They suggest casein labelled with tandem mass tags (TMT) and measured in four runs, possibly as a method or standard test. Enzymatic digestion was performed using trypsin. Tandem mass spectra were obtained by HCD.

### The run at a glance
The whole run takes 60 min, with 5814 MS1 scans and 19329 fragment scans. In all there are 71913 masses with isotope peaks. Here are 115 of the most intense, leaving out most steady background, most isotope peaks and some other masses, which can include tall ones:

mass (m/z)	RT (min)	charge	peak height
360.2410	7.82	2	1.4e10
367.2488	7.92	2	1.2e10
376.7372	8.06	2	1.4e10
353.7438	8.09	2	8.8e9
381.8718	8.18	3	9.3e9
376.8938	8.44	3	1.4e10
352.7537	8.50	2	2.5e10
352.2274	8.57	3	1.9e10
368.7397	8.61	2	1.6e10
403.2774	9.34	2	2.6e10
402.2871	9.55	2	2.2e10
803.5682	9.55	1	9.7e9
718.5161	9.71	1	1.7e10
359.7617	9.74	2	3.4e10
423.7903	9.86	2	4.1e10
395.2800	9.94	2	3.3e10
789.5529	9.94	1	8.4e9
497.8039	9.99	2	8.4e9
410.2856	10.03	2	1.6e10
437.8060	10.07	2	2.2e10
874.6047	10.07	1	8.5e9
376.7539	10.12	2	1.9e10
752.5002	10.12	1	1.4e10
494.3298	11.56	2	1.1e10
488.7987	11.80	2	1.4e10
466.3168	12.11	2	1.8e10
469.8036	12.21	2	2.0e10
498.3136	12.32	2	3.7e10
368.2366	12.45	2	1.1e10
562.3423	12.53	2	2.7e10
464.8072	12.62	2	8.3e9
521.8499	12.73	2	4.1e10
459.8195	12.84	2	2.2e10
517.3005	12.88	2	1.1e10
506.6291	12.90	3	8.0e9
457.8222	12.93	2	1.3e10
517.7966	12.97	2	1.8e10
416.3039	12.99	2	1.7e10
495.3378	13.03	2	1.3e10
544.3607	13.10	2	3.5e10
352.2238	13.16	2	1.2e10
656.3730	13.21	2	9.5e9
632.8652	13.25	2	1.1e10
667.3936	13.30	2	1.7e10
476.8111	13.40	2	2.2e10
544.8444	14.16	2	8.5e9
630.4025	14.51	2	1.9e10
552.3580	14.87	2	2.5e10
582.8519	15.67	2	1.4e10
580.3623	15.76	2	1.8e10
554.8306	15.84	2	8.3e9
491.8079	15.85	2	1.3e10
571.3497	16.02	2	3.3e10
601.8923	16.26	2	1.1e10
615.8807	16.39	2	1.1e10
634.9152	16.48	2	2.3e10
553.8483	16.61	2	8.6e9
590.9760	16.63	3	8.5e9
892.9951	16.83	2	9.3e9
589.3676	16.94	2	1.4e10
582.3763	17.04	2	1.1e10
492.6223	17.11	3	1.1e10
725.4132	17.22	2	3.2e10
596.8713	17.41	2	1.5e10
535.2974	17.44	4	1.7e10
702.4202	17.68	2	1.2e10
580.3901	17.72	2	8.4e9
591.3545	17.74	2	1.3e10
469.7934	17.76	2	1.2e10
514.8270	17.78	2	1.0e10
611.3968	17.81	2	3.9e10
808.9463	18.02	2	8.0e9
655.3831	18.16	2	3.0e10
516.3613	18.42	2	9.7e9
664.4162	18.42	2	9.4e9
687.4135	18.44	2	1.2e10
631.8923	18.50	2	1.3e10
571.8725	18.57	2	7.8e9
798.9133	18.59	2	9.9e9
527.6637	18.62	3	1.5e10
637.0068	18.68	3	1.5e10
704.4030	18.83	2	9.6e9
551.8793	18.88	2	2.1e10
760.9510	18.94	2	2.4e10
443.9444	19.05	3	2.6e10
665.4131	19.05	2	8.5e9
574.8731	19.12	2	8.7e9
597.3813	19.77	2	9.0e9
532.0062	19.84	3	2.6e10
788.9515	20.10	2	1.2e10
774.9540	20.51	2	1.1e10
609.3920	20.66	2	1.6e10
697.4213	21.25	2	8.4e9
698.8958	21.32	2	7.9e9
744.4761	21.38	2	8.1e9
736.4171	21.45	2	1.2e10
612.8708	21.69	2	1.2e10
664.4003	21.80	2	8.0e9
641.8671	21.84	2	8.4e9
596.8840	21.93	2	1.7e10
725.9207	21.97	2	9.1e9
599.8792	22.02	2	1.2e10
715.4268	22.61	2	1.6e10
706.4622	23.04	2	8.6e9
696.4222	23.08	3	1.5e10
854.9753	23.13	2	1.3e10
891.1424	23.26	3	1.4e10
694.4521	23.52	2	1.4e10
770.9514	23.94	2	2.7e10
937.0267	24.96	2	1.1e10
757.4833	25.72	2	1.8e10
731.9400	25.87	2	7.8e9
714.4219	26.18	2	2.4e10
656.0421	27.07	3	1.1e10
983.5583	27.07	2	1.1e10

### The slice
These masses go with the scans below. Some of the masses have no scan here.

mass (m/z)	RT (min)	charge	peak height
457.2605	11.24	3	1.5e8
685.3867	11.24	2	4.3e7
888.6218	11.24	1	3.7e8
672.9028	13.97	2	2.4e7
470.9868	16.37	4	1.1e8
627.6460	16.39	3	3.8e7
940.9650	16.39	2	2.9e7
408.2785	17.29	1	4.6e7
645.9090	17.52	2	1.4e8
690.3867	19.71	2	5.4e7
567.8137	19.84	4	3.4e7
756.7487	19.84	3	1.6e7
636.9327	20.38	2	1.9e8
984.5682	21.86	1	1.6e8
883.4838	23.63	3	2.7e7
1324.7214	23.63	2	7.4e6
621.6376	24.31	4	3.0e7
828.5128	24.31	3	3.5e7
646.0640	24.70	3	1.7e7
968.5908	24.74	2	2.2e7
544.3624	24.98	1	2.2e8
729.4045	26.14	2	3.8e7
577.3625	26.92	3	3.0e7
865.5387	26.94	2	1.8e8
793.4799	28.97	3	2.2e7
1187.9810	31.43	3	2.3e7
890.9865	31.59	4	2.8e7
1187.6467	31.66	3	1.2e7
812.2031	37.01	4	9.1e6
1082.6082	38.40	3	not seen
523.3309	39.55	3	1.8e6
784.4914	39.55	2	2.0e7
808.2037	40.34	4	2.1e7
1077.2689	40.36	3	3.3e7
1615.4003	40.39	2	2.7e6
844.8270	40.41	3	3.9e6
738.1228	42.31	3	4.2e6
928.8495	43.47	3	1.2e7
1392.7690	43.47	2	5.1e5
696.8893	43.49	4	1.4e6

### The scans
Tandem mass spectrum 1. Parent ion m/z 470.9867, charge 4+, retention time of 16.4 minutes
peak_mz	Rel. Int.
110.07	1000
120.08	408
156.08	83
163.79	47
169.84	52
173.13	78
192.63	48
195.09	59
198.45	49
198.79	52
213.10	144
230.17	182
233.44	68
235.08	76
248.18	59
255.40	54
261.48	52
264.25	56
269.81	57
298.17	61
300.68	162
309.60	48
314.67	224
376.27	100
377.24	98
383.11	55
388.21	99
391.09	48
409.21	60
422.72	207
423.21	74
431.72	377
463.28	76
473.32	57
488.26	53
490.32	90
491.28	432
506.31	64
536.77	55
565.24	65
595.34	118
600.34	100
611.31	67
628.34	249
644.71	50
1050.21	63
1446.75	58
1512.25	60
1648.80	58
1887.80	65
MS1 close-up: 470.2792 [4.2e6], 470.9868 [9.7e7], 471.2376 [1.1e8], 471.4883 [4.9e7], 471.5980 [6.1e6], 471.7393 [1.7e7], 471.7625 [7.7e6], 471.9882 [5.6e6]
Peptide: (tmt)-FNHFSLNLNTNHGH - 0.99
Fragment ions: immonium H 110.07; b2 491.28; immonium F 120.08; b5^2 431.72; b3 628.34; b3^2 314.67; b5-H2O^2 422.72; cleaved tag 230.17; y2 213.10; a3 600.34; b4^2 388.21; b1 377.24; y1 156.08; a2 463.28; b5-NH3^2 423.21; b3-NH3 611.31; y5 565.24; y2-H2O 195.09; b7-NH3^2 536.77; b6^2 488.26

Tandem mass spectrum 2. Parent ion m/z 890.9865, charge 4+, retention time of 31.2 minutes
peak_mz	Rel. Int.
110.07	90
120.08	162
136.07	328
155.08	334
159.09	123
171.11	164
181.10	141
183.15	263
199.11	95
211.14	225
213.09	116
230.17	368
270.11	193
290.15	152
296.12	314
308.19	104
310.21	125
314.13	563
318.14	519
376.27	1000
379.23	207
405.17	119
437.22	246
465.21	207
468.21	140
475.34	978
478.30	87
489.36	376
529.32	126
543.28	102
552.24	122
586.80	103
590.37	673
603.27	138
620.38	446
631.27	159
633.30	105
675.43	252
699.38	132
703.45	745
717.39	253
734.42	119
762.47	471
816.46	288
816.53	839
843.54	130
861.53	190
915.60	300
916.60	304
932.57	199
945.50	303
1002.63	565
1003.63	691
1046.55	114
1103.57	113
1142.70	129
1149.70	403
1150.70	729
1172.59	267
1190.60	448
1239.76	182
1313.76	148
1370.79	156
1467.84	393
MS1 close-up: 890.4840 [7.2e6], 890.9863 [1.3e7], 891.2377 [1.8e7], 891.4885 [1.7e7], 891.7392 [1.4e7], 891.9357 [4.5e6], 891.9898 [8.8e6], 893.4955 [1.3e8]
Peptide: (tmt)-LADTSVETGSPIVLEATYSGTPPIAVSWLK(tmt) - 0.99
Fragment ions: y1 376.27; y4 762.47; b10 1190.60; y9^2 620.38; y12-NH3 1467.84; y2 489.36; cleaved tag 230.17; immonium Y 136.07; b7 945.50; b6 816.46; b10-H2O 1172.59; b5 717.39; y3 675.43; int. PPIA 379.23; y6 932.57; y5 861.53; y9 1239.76; b5-H2O 699.38; y8 1142.70; b3 529.32; int. PIV 310.21; immonium W 159.09; y12-NH3^2 734.42; b8 1046.55; b9 1103.57; int. PPI 308.19; int. PPIAV 478.30

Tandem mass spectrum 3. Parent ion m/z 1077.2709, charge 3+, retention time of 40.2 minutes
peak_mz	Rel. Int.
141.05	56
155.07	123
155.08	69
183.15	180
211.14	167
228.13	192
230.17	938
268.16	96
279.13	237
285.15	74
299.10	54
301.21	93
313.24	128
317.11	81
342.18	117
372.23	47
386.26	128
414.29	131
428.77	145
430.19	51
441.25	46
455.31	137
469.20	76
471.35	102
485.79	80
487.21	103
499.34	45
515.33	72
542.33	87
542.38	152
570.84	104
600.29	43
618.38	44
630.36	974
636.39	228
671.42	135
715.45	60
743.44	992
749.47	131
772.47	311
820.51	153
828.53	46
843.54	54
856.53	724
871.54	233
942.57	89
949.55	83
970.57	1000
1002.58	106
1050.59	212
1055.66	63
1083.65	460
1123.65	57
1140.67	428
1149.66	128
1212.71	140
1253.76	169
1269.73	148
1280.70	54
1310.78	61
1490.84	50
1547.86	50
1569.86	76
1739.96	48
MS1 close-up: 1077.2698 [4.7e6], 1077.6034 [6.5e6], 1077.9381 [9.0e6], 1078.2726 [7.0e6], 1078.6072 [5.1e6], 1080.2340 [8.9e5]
Peptide: (tmt)-AITDIINIGIGGSDLGPLMVTEALK(tmt)PY - 0.99
Fragment ions: b7 970.57; b5 743.44; b4 630.36; cleaved tag 230.17; b6 856.53; b8 1083.65; b9 1140.67; y2 279.13; y3 636.39; y7 1050.59; int. IN 228.13; int. PL-CO 183.15; b10 1253.76; int. PL 211.14; y5 820.51; int. ALK(tmt) 542.38; int. K(tmt)P 455.31; int. EALK(tmt) 671.42; b2 414.29; y4 749.47; y8 1149.66; int. PLM 342.18; int. LK(tmt) 471.35; int. LGP 268.16; b1 301.21; a7 942.57; y6 949.55; int. GGSD 317.11; b14 1569.86; int. NIG 285.15; b3 515.33; int. GP 155.08; a8 1055.66; b11 1310.78; a5 715.45; b9-NH3 1123.65; y9 1280.70; y11 1490.84; y12 1547.86; b16 1739.96; a6 828.53; int. PLMV 441.25; y3-H2O 618.38

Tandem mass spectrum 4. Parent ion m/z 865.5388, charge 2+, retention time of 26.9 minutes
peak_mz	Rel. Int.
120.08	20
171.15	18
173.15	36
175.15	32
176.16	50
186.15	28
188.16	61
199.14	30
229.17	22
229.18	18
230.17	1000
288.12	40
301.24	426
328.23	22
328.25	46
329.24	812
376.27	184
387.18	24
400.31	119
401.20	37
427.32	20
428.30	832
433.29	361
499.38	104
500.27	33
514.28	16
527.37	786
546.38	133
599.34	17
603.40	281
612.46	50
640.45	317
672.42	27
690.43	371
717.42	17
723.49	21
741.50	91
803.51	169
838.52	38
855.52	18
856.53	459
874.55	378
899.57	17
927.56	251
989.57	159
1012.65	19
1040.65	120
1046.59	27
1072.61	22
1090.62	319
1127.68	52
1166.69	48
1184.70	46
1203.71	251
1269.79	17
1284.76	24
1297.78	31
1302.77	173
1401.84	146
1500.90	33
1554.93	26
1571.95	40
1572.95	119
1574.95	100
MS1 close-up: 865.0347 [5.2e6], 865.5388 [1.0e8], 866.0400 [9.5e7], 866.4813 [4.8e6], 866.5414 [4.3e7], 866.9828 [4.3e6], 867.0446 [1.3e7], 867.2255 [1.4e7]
Peptide: (tmt)-VVVITDALSGLGK(tmt) - 0.85 or (tmt)-VVVITDAISGLGK(tmt) - 0.15
These differ only by I and L, which have the same mass.
Fragment ions, assuming the first: cleaved tag 230.17; b2 428.30; b1 329.24; b3 527.37; b6 856.53; a1 301.24; y7 874.55; y5 690.43; y2 433.29; y9 1090.62; b4 640.45; y4 603.40; b7 927.56; y10 1203.71; y1 376.27; y11 1302.77; y6 803.51; y8 989.57; y12 1401.84; y3 546.38; b8 1040.65; a2 400.31; a3 499.38; b5 741.50; b9 1127.68; a4 612.46; b10-H2O 1166.69; b10 1184.70; int. TDA 288.12; b6-H2O 838.52; int. ITDA 401.20; b11 1297.78; int. VV 199.14; y5-H2O 672.42; int. DALS 387.18; y11-H2O 1284.76; y9-H2O 1072.61; b5-H2O 723.49; a8 1012.65; int. VV-CO 171.15; a11 1269.79; a7 899.57

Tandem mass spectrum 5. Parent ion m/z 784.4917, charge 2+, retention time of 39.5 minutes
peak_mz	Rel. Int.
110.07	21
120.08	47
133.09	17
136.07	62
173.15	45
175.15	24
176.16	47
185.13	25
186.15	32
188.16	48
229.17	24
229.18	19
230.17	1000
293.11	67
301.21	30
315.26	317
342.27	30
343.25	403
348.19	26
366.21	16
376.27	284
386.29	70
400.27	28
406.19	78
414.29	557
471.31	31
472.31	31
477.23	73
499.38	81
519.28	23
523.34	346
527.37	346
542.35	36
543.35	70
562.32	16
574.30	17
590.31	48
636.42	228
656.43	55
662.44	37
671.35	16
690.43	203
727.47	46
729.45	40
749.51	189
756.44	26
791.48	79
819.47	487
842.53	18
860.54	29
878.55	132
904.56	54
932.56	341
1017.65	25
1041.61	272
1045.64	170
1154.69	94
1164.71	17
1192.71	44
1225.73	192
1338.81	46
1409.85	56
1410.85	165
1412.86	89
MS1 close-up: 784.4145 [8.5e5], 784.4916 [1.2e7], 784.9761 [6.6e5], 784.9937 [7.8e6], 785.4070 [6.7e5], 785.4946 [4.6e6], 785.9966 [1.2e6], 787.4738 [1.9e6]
Peptide: (tmt)-IAIYELLFK(tmt) - 0.99
Fragment ions: cleaved tag 230.17; b2 414.29; b5 819.47; b1 343.25; b3 527.37; y2 523.34; b6 932.56; a1 315.26; y1 376.27; y6 1041.61; y3 636.42; b4 690.43; y8 1225.73; y4 749.51; b7 1045.64; y5 878.55; y7 1154.69; a3 499.38; a5 791.48; int. IYE 406.19; int. AIYE 477.23; a2 386.29; int. YE 293.11; immonium Y 136.07; a6 904.56; immonium F 120.08; b8 1192.71; a4 662.44; y5-H2O 860.54; int. AIY 348.19; a7 1017.65; int. AI 185.13; int. IYEL 519.28; a8 1164.71

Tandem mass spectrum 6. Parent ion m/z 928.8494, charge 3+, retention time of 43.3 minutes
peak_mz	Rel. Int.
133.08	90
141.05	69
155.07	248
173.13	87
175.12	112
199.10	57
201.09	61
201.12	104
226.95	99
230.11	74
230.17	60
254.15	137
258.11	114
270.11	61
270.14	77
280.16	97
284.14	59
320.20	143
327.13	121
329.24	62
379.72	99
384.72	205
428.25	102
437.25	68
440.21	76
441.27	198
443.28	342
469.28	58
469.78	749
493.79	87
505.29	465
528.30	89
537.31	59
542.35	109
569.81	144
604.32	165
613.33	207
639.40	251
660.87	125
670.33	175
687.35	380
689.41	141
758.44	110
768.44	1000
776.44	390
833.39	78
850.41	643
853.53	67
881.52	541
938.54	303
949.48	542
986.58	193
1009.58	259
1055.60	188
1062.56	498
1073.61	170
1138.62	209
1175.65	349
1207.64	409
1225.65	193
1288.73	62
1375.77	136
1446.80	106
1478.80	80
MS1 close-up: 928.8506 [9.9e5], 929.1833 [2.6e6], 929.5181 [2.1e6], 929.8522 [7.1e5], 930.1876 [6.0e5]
Peptide: (tmt)-VNPVEIGAESLASLLIVYPWTQR - 0.99
Fragment ions: b5 768.44; y6 850.41; y7 949.48; b6 881.52; y8 1062.56; b10-H2O 1207.64; y5 687.35; y9 1175.65; b2 443.28; b7 938.54; b8 1009.58; b4 639.40; b9 1138.62; b10 1225.65; y5-NH3 670.33; y11 1375.77; int. GAE 258.11; y1 175.12; y12 1446.80; int. SL 201.12; int. SL-CO 173.13; b13-H2O 1478.80; y6-NH3 833.39; int. NPVE 440.21; int. TQ 230.11; a6 853.53; y10 1288.73; b1 329.24; int. AE 201.09; cleaved tag 230.17; int. PW 284.14

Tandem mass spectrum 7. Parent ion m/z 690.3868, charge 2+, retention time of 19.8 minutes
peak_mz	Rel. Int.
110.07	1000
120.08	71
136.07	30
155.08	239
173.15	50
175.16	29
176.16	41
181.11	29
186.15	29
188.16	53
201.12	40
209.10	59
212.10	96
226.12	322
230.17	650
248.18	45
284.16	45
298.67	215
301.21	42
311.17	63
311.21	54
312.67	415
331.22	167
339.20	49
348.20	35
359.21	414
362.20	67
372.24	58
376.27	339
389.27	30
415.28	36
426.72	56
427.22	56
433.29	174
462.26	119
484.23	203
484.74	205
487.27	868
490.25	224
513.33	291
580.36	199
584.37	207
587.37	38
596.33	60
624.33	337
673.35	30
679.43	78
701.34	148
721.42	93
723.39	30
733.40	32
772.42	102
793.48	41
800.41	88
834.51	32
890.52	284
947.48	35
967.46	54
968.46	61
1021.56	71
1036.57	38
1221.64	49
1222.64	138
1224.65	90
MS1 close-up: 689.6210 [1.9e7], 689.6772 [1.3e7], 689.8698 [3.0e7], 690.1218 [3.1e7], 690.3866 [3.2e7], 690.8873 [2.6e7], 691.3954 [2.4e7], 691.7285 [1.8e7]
Peptide: (tmt)-EMPNVFGK(tmt) - 0.99
Fragment ions: cleaved tag 230.17; b1 359.21; y1 376.27; y6 890.52; b2 490.25; y3 580.36; y2 433.29; a1 331.22; b4 701.34; a2 462.26; a5 772.42; b5 800.41; y4 679.43; y7 1021.56; immonium F 120.08; int. PNV 311.17; y5 793.48; y2-H2O 415.28; b6 947.48; a4 673.35

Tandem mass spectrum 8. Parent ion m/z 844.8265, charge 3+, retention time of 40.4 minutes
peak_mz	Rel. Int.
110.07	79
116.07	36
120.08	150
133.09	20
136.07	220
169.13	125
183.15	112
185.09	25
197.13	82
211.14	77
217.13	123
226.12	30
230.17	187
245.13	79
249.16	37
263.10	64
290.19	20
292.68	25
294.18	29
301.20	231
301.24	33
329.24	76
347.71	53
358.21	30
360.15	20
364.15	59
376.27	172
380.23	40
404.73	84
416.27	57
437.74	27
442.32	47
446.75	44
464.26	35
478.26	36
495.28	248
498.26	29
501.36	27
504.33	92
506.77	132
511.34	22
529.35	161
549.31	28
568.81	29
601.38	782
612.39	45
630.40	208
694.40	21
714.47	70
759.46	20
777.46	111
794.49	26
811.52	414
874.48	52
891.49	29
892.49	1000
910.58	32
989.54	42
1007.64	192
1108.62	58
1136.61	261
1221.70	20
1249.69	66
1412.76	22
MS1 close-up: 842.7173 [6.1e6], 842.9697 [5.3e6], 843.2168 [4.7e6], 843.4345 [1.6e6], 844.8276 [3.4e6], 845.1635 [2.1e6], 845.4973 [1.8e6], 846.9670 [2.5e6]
Peptide: (tmt)-VSITFDPFLYLPVPLPQK(tmt) - 0.99
Fragment ions: b6 892.49; y3 601.38; y5 811.52; b8 1136.61; y3^2 301.20; immonium Y 136.07; b4 630.40; y7 1007.64; cleaved tag 230.17; y1 376.27; b3 529.35; immonium F 120.08; int. PV-CO 169.13; int. PF-CO 217.13; int. LP-CO 183.15; b5 777.46; y2 504.33; int. PV 197.13; int. PF 245.13; int. LP 211.14; b1 329.24; y4 714.47; b9 1249.69; int. FD 263.10; int. TFD 364.15; a8 1108.62; b2 416.27; b6-H2O 874.48; b4-H2O 612.39; b7 989.54; a1 301.24; y6 910.58; int. PFL 358.21; int. PQ 226.12; int. PVP 294.18; a3 501.36; y5-NH3 794.49; y3-NH3^2 292.68; b10 1412.76; b3-H2O 511.34; b5-H2O 759.46; int. FDP 360.15; a9 1221.70

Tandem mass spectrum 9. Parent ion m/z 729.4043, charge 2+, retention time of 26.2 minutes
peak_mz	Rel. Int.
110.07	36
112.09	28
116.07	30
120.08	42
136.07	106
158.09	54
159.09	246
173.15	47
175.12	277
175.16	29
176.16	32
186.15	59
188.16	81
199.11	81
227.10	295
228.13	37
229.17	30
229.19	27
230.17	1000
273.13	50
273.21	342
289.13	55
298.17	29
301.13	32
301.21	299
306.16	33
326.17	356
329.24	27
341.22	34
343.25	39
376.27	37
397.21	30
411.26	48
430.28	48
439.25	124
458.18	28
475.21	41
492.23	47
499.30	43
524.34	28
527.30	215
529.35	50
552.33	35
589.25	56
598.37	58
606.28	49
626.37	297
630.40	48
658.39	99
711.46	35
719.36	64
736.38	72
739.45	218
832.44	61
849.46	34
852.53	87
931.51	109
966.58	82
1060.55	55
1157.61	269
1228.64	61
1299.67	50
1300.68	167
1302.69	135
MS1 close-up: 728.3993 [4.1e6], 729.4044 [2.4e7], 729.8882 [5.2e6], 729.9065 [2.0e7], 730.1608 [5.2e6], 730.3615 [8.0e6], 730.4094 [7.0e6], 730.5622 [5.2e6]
Peptide: (tmt)-APEVILNWMR - 0.99
Fragment ions: cleaved tag 230.17; int. PEV 326.17; a1 273.21; b1 301.21; b4 626.37; int. PE 227.10; y1 175.12; y9 1157.61; immonium W 159.09; b5 739.45; b3 527.30; int. PEVI 439.25; y7 931.51; b6 852.53; b7 966.58; int. PE-CO 199.11; y5 719.36; y6 832.44; a4 598.37; y4-NH3 589.25; y2-NH3 289.13; y8 1060.55; y1-NH3 158.09; int. NW-CO 273.13; y4 606.28; y3 492.23; a3 499.30; y3-NH3 475.21; int. LN 228.13; int. PEVIL 552.33; a5 711.46; int. ILN 341.22; y2 306.16; int. NW 301.13; immonium R-NH3 112.09

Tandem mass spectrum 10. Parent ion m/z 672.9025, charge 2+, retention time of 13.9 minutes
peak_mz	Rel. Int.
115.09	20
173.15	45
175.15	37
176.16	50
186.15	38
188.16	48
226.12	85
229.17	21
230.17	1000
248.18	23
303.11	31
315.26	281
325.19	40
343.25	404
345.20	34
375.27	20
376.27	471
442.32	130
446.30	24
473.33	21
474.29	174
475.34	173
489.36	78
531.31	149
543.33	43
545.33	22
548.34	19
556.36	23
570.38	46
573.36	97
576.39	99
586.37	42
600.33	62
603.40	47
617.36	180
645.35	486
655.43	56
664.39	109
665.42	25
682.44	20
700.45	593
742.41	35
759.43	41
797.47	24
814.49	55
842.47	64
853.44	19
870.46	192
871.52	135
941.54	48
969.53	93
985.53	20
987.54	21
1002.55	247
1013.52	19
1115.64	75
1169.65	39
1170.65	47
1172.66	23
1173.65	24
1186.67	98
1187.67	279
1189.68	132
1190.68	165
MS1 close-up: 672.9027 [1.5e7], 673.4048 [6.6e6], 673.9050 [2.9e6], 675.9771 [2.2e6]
Peptide: (tmt)-IMGNPQVK(tmt) - 0.99
Fragment ions: cleaved tag 230.17; y4 700.45; b4 645.35; y1 376.27; b1 343.25; a1 315.26; y7 1002.55; b6 870.46; a4 617.36; b2 474.29; y2 475.34; b3 531.31; y6 871.52; prec-NH3^2 664.39; b7 969.53; int. PQ 226.12; a6 842.47; y5 814.49; a7 941.54; y3 603.40; y3-NH3 586.37; int. PQV 325.19; b5 742.41; int. MGN 303.11; y5-NH3 797.47; a2 446.30; y7-NH3 985.53; y4-H2O 682.44; b6-NH3 853.44

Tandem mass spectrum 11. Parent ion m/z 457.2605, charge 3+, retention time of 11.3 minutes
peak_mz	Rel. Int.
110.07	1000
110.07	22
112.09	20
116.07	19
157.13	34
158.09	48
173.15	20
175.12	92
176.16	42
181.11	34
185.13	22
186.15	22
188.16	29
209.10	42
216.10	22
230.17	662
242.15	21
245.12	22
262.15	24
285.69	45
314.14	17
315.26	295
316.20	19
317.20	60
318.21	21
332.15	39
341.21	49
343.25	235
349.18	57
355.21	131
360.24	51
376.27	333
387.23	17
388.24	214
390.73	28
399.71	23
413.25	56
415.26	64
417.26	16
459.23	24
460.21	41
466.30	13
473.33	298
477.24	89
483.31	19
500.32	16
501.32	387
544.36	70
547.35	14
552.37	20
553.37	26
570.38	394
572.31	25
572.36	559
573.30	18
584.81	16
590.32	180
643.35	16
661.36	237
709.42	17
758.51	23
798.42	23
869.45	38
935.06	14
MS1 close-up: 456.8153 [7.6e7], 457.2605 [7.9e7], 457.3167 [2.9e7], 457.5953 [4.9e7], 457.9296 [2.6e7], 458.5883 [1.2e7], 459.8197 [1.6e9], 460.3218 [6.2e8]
Peptide: (tmt)-SALAHALQSSR - 0.99
Fragment ions: immonium H 110.07; cleaved tag 230.17; b4 572.36; b3 501.32; a3 473.33; y6 661.36; b2 388.24; y5 590.32; b5^2 355.21; y1 175.12; y4 477.24; a4 544.36; b1 317.20; y3 349.18; a2 360.24; y1-NH3 158.09; int. AH 209.10; y4-NH3 460.21; y3-NH3 332.15; y8 869.45; int. AL-CO 157.13; int. AH-CO 181.11; b6^2 390.73; y5-H2O 572.31; y2 262.15; y4-H2O 459.23; y7 798.42; y7^2 399.71; y2-NH3 245.12; int. QS 216.10; int. AL 185.13; int. LQ 242.15; immonium R-NH3 112.09; b3-H2O 483.31; y5-NH3 573.30; b5 709.42; y6-H2O 643.35

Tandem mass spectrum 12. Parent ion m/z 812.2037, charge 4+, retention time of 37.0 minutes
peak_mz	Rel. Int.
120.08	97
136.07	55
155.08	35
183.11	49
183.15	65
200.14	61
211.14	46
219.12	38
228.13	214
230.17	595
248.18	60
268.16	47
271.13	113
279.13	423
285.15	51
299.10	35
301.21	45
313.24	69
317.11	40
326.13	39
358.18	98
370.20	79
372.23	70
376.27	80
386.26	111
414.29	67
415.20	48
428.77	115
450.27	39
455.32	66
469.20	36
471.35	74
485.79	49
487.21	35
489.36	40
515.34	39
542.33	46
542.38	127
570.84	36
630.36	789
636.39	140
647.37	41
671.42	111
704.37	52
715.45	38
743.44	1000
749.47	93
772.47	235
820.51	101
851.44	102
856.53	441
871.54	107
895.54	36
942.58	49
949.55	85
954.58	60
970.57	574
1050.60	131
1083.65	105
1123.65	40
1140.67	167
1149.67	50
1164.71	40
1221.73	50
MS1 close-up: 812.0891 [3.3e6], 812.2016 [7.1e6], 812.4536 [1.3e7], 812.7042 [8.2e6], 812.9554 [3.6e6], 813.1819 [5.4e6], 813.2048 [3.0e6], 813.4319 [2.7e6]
Relative to scan 3, this peptide measures about 15.99 Da heavier. Shared peaks include that scan's b8, b9, y2, y3, y4, y5, y6 and y7.
Peptide: (tmt)-AITDIINIGIGGSDLGPLM(ox)VTEALK(tmt)PY - 0.80 or (tmt)-AITDIINIGIGGSDLGP(ox)LMVTEALK(tmt)PY - 0.15
Same sequence; the site is what is uncertain.
Fragment ions, assuming the first: b5 743.44; b4 630.36; cleaved tag 230.17; b7 970.57; b6 856.53; y2 279.13; int. IN 228.13; b9 1140.67; y3 636.39; y7 1050.60; int. ALK(tmt) 542.38; int. EALK(tmt) 671.42; b8 1083.65; y5 820.51; int. PLM(ox) 358.18; y4 749.47; y6 949.55; int. LK(tmt) 471.35; b2 414.29; int. K(tmt)P 455.32; int. PL-CO 183.15; int. IN-CO 200.14; immonium Y 136.07; int. NIG 285.15; a7 942.58; int. GPLM(ox) 415.20; int. LGP 268.16; int. PL 211.14; b1 301.21; int. GGSD 317.11; b9-NH3 1123.65; b3 515.34; a5 715.45; int. GP 155.08

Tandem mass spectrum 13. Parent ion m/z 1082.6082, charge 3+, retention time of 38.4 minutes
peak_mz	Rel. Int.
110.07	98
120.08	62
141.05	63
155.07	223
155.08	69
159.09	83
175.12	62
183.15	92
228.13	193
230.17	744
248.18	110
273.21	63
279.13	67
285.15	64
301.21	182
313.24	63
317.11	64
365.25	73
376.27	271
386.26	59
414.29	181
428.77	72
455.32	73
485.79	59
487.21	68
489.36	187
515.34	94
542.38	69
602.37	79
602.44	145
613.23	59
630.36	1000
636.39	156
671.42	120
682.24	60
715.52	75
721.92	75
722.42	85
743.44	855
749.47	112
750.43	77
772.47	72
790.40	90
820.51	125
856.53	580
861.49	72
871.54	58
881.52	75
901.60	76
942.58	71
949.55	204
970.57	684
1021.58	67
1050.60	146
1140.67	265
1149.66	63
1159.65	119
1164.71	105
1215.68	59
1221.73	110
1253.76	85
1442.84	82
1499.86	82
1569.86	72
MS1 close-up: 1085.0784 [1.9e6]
Against scan 3, this peptide measures about 16.01 Da heavier. The peaks in common include that scan's b14, y2, y3, y4, y5, y6, y7 and y8.
Peptide: (tmt)-AITDIINIGIGGSDLGPLM(ox)VTEALK(tmt)PY - 0.70 or (tmt)-AITDIINIGIGGSDLGP(ox)LMVTEALK(tmt)PY - 0.20
Same sequence; the site is what is uncertain.
Fragment ions, assuming the first: b4 630.36; b5 743.44; cleaved tag 230.17; b7 970.57; b6 856.53; b9 1140.67; y6 949.55; int. IN 228.13; b1 301.21; b2 414.29; y3 636.39; y7 1050.60; y5 820.51; int. EALK(tmt) 671.42; y4 749.47; b3 515.34; b10 1253.76; y12-CH4SO 1499.86; y11-CH4SO 1442.84; a4 602.37; int. K(tmt)P 455.32; b14 1569.86; a7 942.58; int. ALK(tmt) 542.38; int. GP 155.08; y2 279.13; int. NIG 285.15; int. GGSD 317.11; a1 273.21; y8 1149.66

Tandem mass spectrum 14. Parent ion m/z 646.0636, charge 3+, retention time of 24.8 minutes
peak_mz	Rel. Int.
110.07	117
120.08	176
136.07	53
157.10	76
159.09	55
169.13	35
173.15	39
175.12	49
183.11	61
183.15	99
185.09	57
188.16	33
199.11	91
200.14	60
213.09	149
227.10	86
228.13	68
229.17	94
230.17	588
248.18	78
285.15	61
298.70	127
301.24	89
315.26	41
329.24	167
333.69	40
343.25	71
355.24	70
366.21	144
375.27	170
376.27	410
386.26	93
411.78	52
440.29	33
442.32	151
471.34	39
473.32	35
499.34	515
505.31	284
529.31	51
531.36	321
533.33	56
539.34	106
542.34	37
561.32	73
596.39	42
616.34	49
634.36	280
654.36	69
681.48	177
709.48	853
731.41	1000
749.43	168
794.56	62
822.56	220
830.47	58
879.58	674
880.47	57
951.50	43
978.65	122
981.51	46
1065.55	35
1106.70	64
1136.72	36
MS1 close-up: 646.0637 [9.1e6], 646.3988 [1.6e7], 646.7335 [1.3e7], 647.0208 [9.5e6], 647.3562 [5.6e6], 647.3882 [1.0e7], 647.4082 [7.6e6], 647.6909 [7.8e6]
Peptide: (tmt)-VLGPLIGVQVPEEK(tmt) - 0.99
Fragment ions: y4 731.41; b5 709.48; b7 879.58; cleaved tag 230.17; b3 499.34; y1 376.27; y2 505.31; y3 634.36; b6 822.56; a5 681.48; b1 329.24; b2 442.32; y4^2 366.21; b8 978.65; int. PE-CO 199.11; a1 301.24; int. PE 227.10; int. GV 157.10; int. VQ 228.13; b9 1106.70; a6 794.56; int. GVQ 285.15; int. VQ-CO 200.14; y5 830.47; y3-H2O 616.34; b4 596.39; a3 471.34

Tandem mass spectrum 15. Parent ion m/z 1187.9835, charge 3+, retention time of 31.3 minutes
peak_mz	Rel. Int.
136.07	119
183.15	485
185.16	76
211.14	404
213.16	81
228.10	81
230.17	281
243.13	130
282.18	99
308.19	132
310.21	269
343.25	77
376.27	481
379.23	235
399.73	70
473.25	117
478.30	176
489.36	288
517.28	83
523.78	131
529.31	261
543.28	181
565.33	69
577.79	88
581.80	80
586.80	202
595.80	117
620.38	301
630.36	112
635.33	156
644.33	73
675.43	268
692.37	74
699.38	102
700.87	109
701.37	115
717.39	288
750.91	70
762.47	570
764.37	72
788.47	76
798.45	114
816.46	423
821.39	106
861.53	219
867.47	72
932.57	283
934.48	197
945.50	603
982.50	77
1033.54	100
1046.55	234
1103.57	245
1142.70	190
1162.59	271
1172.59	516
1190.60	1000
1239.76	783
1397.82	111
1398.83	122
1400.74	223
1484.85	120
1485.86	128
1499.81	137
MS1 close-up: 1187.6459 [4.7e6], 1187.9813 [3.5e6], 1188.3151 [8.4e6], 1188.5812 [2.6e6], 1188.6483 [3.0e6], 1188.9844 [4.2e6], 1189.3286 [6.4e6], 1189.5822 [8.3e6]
Peptide: (tmt)-LADTSVETGSPIVLEATYSGTPPIAVSWLK(tmt) isolated at M+1 - 0.99
Fragment ions: b10 1190.60; y9 1239.76; b7 945.50; y4 762.47; b10-H2O 1172.59; int. PI-CO 183.15; y1 376.27; b6 816.46; int. PI 211.14; y9^2 620.38; b5 717.39; y2 489.36; y6 932.57; cleaved tag 230.17; int. PIV 310.21; y3 675.43; b3 529.31; b9 1103.57; int. PPIA 379.23; b8 1046.55; b12 1400.74; y5 861.53; y8 1142.70; int. PPIAV 478.30; b13 1499.81; int. PPI 308.19; int. LE 243.13; y12 13C 1485.86; y11 13C 1398.83; y12 1484.85; immonium Y 136.07; b6-H2O 798.45; b4 630.36; y11 1397.82; b5-H2O 699.38; int. PIA 282.18; int. IV 213.16; b1 343.25; a6 788.47; int. IV-CO 185.16; int. PPIAVS 565.33

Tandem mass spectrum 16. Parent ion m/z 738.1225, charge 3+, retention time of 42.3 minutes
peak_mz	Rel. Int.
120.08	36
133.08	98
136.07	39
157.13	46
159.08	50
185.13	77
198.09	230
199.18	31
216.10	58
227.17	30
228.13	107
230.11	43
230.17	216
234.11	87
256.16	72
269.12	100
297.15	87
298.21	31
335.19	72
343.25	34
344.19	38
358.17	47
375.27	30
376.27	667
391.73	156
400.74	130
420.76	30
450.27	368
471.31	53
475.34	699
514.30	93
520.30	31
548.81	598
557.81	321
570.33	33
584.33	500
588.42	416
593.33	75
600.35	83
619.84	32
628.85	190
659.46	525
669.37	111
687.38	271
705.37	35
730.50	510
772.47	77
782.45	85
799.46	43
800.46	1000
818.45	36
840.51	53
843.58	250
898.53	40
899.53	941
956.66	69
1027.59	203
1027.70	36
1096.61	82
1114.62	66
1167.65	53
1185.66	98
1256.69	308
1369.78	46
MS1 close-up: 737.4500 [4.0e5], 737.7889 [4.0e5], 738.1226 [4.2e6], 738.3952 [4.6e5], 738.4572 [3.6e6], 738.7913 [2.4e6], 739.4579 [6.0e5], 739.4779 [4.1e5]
Peptide: (tmt)-LQESLVQSAAIIAALVK(tmt) - 0.99
Fragment ions: b5 800.46; b6 899.53; y2 475.34; y1 376.27; y4 659.46; y5 730.50; y3 588.42; b10 1256.69; b4 687.38; y6 843.58; int. QS-H2O 198.09; cleaved tag 230.17; b7 1027.59; b4-H2O 669.37; int. VQ 228.13; b9 1185.66; b5-H2O 782.45; b3 600.35; b8-H2O 1096.61; a5 772.47; int. AI 185.13; int. AAI 256.16; y7 956.66; b8 1114.62; int. QS 216.10; b9-H2O 1167.65; b2 471.31; int. SA 159.08; int. QSAA 358.17; int. AI-CO 157.13; b11 1369.78; int. SAA 230.11; y8 1027.70; b1 343.25; int. II-CO 199.18; int. AII 298.21; int. II 227.17

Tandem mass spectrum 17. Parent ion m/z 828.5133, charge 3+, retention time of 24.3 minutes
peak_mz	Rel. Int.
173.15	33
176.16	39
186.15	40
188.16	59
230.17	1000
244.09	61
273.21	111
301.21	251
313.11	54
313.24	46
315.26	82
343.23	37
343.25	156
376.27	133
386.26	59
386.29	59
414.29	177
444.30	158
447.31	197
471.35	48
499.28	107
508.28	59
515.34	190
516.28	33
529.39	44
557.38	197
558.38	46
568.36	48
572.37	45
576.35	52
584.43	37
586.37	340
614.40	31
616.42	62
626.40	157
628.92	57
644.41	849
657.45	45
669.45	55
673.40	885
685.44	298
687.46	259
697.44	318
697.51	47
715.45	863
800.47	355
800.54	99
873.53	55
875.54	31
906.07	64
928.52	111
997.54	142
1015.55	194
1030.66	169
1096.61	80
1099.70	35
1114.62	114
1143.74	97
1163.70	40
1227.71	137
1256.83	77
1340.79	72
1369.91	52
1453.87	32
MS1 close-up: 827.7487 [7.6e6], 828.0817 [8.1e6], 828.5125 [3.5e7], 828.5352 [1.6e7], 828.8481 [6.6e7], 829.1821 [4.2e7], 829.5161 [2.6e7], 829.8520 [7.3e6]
Peptide: (tmt)-ALTAVDQSVLLLK(tmt)PEAK(tmt) - 0.99
Fragment ions: cleaved tag 230.17; y4 673.40; b6 800.47; b4 586.37; int. LK(tmt)PE 697.44; b5 685.44; b1 301.21; y2 447.31; b8 1015.55; b3 515.34; b2 414.29; y5 1030.66; b8-H2O 997.54; b10 1227.71; y1 376.27; b9 1114.62; a1 273.21; b7 928.52; y6 1143.74; b9-H2O 1096.61; y7 1256.83; b11 1340.79; b13^2 906.07; int. DQ 244.09; a2 386.29; y7^2 628.92; y3 576.35; y8 1369.91; int. LK(tmt) 471.35; b4-H2O 568.36; int. LLLK(tmt) 697.51; a4 558.38; y6^2 572.37; a5 657.45; int. LLK(tmt) 584.43; b12 1453.87

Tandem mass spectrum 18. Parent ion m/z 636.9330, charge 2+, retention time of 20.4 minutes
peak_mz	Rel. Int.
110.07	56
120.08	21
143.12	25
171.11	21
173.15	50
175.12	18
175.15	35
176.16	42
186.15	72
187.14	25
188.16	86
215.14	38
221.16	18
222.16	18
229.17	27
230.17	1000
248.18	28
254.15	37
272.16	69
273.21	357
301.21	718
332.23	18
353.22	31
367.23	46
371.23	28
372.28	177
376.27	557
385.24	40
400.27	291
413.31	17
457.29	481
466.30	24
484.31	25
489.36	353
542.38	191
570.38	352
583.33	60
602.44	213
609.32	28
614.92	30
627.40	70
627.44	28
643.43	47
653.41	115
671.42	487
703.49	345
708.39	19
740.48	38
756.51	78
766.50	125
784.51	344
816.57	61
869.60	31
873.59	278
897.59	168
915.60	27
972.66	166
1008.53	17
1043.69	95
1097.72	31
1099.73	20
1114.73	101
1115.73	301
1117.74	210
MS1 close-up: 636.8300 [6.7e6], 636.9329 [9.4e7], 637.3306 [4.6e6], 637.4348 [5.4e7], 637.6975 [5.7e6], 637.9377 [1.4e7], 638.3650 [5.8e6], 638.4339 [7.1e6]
Peptide: (tmt)-AVGITLIK(tmt) - 0.99
Fragment ions: cleaved tag 230.17; b1 301.21; y1 376.27; b5 671.42; b3 457.29; a1 273.21; y2 489.36; b4 570.38; y4 703.49; b6 784.51; b2 400.27; y6 873.59; y3 602.44; a4 542.38; a2 372.28; b7 897.59; y7 972.66; b6-H2O 766.50; b5-H2O 653.41; a6 756.51; int. GIT 272.16; y5 816.57; a5 643.43; int. GITL 385.24; int. IT 215.14; int. GIT-H2O 254.15; a7 869.60; int. VGIT 371.23; int. IT-CO 187.14; int. GI-CO 143.12; int. GI 171.11

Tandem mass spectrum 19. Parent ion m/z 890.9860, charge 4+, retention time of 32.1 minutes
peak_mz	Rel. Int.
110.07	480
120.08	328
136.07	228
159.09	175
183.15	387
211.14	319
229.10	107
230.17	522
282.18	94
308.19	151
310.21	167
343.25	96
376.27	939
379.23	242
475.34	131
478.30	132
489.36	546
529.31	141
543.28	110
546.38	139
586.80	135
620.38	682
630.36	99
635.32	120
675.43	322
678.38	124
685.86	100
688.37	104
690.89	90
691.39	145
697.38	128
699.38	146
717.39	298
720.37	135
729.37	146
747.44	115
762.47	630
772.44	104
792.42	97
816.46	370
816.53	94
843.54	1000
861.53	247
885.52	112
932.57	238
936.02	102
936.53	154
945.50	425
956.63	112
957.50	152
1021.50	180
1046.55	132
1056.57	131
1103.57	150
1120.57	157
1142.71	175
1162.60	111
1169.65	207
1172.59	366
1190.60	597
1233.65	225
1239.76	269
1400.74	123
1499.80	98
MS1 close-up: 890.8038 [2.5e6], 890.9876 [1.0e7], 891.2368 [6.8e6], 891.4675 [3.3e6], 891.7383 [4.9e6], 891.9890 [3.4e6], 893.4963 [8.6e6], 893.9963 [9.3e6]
The same precursor as scan 2. The peaks in common include scan 2's y2, y3, y4, y5, y6, y8, y9 and y9^2.
Peptide: (tmt)-LADTSVETGSPIVLEATYSGTPPIAVSWLK(tmt) - 0.99
Fragment ions: y1 376.27; y9^2 620.38; y4 762.47; b10 1190.60; y2 489.36; cleaved tag 230.17; b7 945.50; int. PI-CO 183.15; b6 816.46; b10-H2O 1172.59; y3 675.43; int. PI 211.14; b5 717.39; y9 1239.76; y5 861.53; int. PPIA 379.23; y6 932.57; immonium Y 136.07; y8 1142.71; immonium W 159.09; int. PIV 310.21; int. PPI 308.19; b9 1103.57; b5-H2O 699.38; b3 529.31; int. PPIAV 478.30; b8 1046.55; b12 1400.74; a10 1162.60; b4 630.36; b13 1499.80; b1 343.25; int. PIA 282.18

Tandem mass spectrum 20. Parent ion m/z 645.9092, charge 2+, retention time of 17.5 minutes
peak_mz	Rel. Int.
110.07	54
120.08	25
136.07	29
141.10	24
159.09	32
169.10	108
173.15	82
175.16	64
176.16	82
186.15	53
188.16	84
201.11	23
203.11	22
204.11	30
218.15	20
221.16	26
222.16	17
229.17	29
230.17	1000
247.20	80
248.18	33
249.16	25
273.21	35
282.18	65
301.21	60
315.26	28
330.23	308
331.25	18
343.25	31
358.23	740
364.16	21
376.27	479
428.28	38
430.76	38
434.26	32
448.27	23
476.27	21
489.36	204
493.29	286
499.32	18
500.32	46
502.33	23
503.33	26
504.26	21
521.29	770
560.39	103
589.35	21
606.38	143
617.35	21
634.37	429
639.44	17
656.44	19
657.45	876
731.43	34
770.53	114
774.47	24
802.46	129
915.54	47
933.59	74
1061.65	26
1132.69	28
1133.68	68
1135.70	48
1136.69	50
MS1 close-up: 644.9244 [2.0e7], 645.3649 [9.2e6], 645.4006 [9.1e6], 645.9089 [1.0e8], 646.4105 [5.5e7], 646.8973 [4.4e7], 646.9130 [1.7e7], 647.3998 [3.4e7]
Peptide: (tmt)-QYLPAIK(tmt) - 0.70 or (tmt)-QYLPALK(tmt) - 0.25
These differ only by I and L, which have the same mass.
Fragment ions, assuming the first: cleaved tag 230.17; y4 657.45; b2 521.29; b1 358.23; y1 376.27; b3 634.37; a1 330.23; a2 493.29; y2 489.36; a3 606.38; b5 802.46; y5 770.53; int. PA 169.10; y3 560.39; y6 933.59; int. LPA 282.18; b6 915.54; b4 731.43; immonium Y 136.07; a5 774.47; int. PA-CO 141.10; b2-NH3 504.26; b3-NH3 617.35; y4-H2O 639.44

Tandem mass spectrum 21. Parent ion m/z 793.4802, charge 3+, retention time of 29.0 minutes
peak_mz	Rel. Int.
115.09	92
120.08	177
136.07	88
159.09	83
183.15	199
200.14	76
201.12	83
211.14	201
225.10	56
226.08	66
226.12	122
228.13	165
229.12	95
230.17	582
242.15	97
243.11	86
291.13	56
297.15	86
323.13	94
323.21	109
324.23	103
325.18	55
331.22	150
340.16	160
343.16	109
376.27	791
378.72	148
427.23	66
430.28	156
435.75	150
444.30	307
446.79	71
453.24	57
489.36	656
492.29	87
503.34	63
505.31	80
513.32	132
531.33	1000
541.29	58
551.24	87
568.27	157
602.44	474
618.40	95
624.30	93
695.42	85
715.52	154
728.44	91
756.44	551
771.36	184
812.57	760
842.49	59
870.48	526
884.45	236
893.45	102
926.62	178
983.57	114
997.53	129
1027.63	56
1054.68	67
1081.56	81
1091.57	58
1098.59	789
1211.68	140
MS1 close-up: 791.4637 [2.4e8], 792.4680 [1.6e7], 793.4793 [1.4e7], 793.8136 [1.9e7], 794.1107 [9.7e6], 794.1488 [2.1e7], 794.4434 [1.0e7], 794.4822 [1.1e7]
Peptide: (tmt)-TISPQNIDILQNPLLIK(tmt) - 0.99
Fragment ions: b3 531.33; y1 376.27; b8 1098.59; y5 812.57; y2 489.36; cleaved tag 230.17; b5 756.44; b6 870.48; y3 602.44; b2 444.30; int. PL 211.14; int. PL-CO 183.15; y6 926.62; int. NI 228.13; int. PQN 340.16; int. PQNID 568.27; y4 715.52; b1 331.22; b9 1211.68; b3-H2O 513.32; int. PQ 226.12; b7 983.57; int. NID 343.16; int. PLL 324.23; int. LQ 242.15; int. ID 229.12; a5 728.44; int. QN 243.11; int. IS 201.12; b8-NH3 1081.56; int. NI-CO 200.14; y7 1054.68; a3 503.34; a6 842.49; int. PQNI 453.24; int. NPL 325.18
Probable co-eluting peptide: (tmt)-C(cam)YAFLLVQEPAQIIEK(tmt), 3+, precursor 794.11. Ions: y2 505.31; y3 618.40; b3 624.30; b4 771.36; b5 884.45; b6 997.53; y7 1027.63

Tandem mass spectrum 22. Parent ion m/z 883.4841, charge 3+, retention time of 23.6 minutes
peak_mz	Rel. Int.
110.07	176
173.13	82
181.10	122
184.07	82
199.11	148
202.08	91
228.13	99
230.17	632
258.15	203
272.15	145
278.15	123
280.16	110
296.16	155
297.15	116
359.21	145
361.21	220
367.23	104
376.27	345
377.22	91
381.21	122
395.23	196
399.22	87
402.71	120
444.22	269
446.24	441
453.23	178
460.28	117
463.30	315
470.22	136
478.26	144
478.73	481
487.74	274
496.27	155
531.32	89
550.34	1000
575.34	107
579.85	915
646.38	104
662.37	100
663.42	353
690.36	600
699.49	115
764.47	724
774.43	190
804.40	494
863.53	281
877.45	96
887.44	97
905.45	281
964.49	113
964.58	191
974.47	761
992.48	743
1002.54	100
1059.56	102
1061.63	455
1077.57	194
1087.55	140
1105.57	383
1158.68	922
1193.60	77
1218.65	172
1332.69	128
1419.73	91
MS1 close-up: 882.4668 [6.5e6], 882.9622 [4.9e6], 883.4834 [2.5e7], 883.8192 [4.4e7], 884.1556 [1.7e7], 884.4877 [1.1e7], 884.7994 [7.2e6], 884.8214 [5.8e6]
Peptide: (tmt)-ESPFNTSILNSAPPTVTISSK(tmt) - 0.99
Fragment ions: y3 550.34; y9 1158.68; y9^2 579.85; b7-H2O 974.47; b7 992.48; y5 764.47; cleaved tag 230.17; b4 690.36; b5 804.40; y8 1061.63; b2 446.24; b8 1105.57; y4 663.42; y1 376.27; y2 463.30; b6 905.45; y6 863.53; int. PPTV 395.23; a8 1077.57; y7 964.58; b9 1218.65; int. PPTVT 496.27; int. PPT 296.16; int. PT 199.11; b1 359.21; b8-H2O 1087.55; b10 1332.69; int. PPT-H2O 278.15; int. PT-H2O 181.10; a7 964.49; a4 662.37; int. LN 228.13; b6-H2O 887.44; a6 877.45; b11 1419.73; int. NS 202.08; y8^2 531.32; int. PTVT 399.22; int. NS-H2O 184.07

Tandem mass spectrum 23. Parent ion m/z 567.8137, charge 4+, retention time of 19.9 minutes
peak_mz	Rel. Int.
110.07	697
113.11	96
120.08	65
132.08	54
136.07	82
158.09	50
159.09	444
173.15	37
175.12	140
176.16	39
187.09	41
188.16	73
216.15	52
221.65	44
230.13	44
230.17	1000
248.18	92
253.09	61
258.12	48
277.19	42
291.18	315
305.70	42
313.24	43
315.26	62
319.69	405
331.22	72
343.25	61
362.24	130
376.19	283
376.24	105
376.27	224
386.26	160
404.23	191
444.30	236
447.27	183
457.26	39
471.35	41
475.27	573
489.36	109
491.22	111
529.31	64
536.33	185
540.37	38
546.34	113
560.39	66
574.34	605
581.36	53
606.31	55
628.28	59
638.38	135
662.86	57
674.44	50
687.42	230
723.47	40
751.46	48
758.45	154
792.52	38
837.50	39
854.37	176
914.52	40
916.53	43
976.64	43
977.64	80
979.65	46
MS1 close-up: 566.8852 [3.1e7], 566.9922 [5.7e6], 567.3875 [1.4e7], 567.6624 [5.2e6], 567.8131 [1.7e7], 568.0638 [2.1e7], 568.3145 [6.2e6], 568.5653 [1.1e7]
Peptide: (tmt)-SSAVLAWLK(tmt)PEHDGGSR - 0.99
Fragment ions: cleaved tag 230.17; immonium H 110.07; b4 574.34; b3 475.27; immonium W 159.09; y4 376.19; b5 687.42; b2 404.23; a3 447.27; y8 854.37; b6 758.45; y1 175.12; a4 546.34; y5 491.22; a2 376.24; int. HD 253.09; y6 628.28; y10^2 662.86; y9^2 606.31; y1-NH3 158.09; int. AW 258.12; int. AW-CO 230.13; int. LK(tmt) 471.35; b3-H2O 457.26

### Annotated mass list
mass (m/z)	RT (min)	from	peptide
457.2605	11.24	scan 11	(tmt)-SALAHALQSSR
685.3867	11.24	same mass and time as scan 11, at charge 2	(tmt)-SALAHALQSSR
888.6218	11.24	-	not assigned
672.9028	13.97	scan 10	(tmt)-IMGNPQVK(tmt)
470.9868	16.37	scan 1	(tmt)-FNHFSLNLNTNHGH
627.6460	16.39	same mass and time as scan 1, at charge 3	(tmt)-FNHFSLNLNTNHGH
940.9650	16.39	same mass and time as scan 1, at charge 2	(tmt)-FNHFSLNLNTNHGH
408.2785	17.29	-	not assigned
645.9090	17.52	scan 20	(tmt)-QYLPAIK(tmt) (I or L uncertain)
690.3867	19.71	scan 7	(tmt)-EMPNVFGK(tmt)
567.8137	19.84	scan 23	(tmt)-SSAVLAWLK(tmt)PEHDGGSR
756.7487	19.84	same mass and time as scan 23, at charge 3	(tmt)-SSAVLAWLK(tmt)PEHDGGSR
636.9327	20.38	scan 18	(tmt)-AVGITLIK(tmt)
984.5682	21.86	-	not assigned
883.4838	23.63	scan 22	(tmt)-ESPFNTSILNSAPPTVTISSK(tmt)
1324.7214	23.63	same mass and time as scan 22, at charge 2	(tmt)-ESPFNTSILNSAPPTVTISSK(tmt)
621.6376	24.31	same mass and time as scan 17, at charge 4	(tmt)-ALTAVDQSVLLLK(tmt)PEAK(tmt)
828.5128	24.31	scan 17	(tmt)-ALTAVDQSVLLLK(tmt)PEAK(tmt)
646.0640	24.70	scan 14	(tmt)-VLGPLIGVQVPEEK(tmt)
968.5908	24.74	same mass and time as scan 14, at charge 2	(tmt)-VLGPLIGVQVPEEK(tmt)
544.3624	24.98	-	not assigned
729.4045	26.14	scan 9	(tmt)-APEVILNWMR
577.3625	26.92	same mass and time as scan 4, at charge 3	(tmt)-VVVITDALSGLGK(tmt)
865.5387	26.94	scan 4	(tmt)-VVVITDALSGLGK(tmt)
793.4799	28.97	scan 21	(tmt)-TISPQNIDILQNPLLIK(tmt)
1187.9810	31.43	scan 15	(tmt)-LADTSVETGSPIVLEATYSGTPPIAVSWLK(tmt) isolated at M+1
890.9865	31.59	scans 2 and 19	(tmt)-LADTSVETGSPIVLEATYSGTPPIAVSWLK(tmt)
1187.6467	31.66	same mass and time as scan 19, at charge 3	(tmt)-LADTSVETGSPIVLEATYSGTPPIAVSWLK(tmt)
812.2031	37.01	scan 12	(tmt)-AITDIINIGIGGSDLGPLM(ox)VTEALK(tmt)PY (site uncertain)
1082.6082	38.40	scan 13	(tmt)-AITDIINIGIGGSDLGPLM(ox)VTEALK(tmt)PY (site uncertain)
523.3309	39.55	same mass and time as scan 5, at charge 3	(tmt)-IAIYELLFK(tmt)
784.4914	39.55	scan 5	(tmt)-IAIYELLFK(tmt)
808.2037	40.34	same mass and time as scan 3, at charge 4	(tmt)-AITDIINIGIGGSDLGPLMVTEALK(tmt)PY
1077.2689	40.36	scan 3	(tmt)-AITDIINIGIGGSDLGPLMVTEALK(tmt)PY
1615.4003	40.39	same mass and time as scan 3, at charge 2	(tmt)-AITDIINIGIGGSDLGPLMVTEALK(tmt)PY
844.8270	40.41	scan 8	(tmt)-VSITFDPFLYLPVPLPQK(tmt)
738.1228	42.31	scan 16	(tmt)-LQESLVQSAAIIAALVK(tmt)
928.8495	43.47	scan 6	(tmt)-VNPVEIGAESLASLLIVYPWTQR
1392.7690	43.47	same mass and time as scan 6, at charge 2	(tmt)-VNPVEIGAESLASLLIVYPWTQR
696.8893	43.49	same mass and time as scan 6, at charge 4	(tmt)-VNPVEIGAESLASLLIVYPWTQR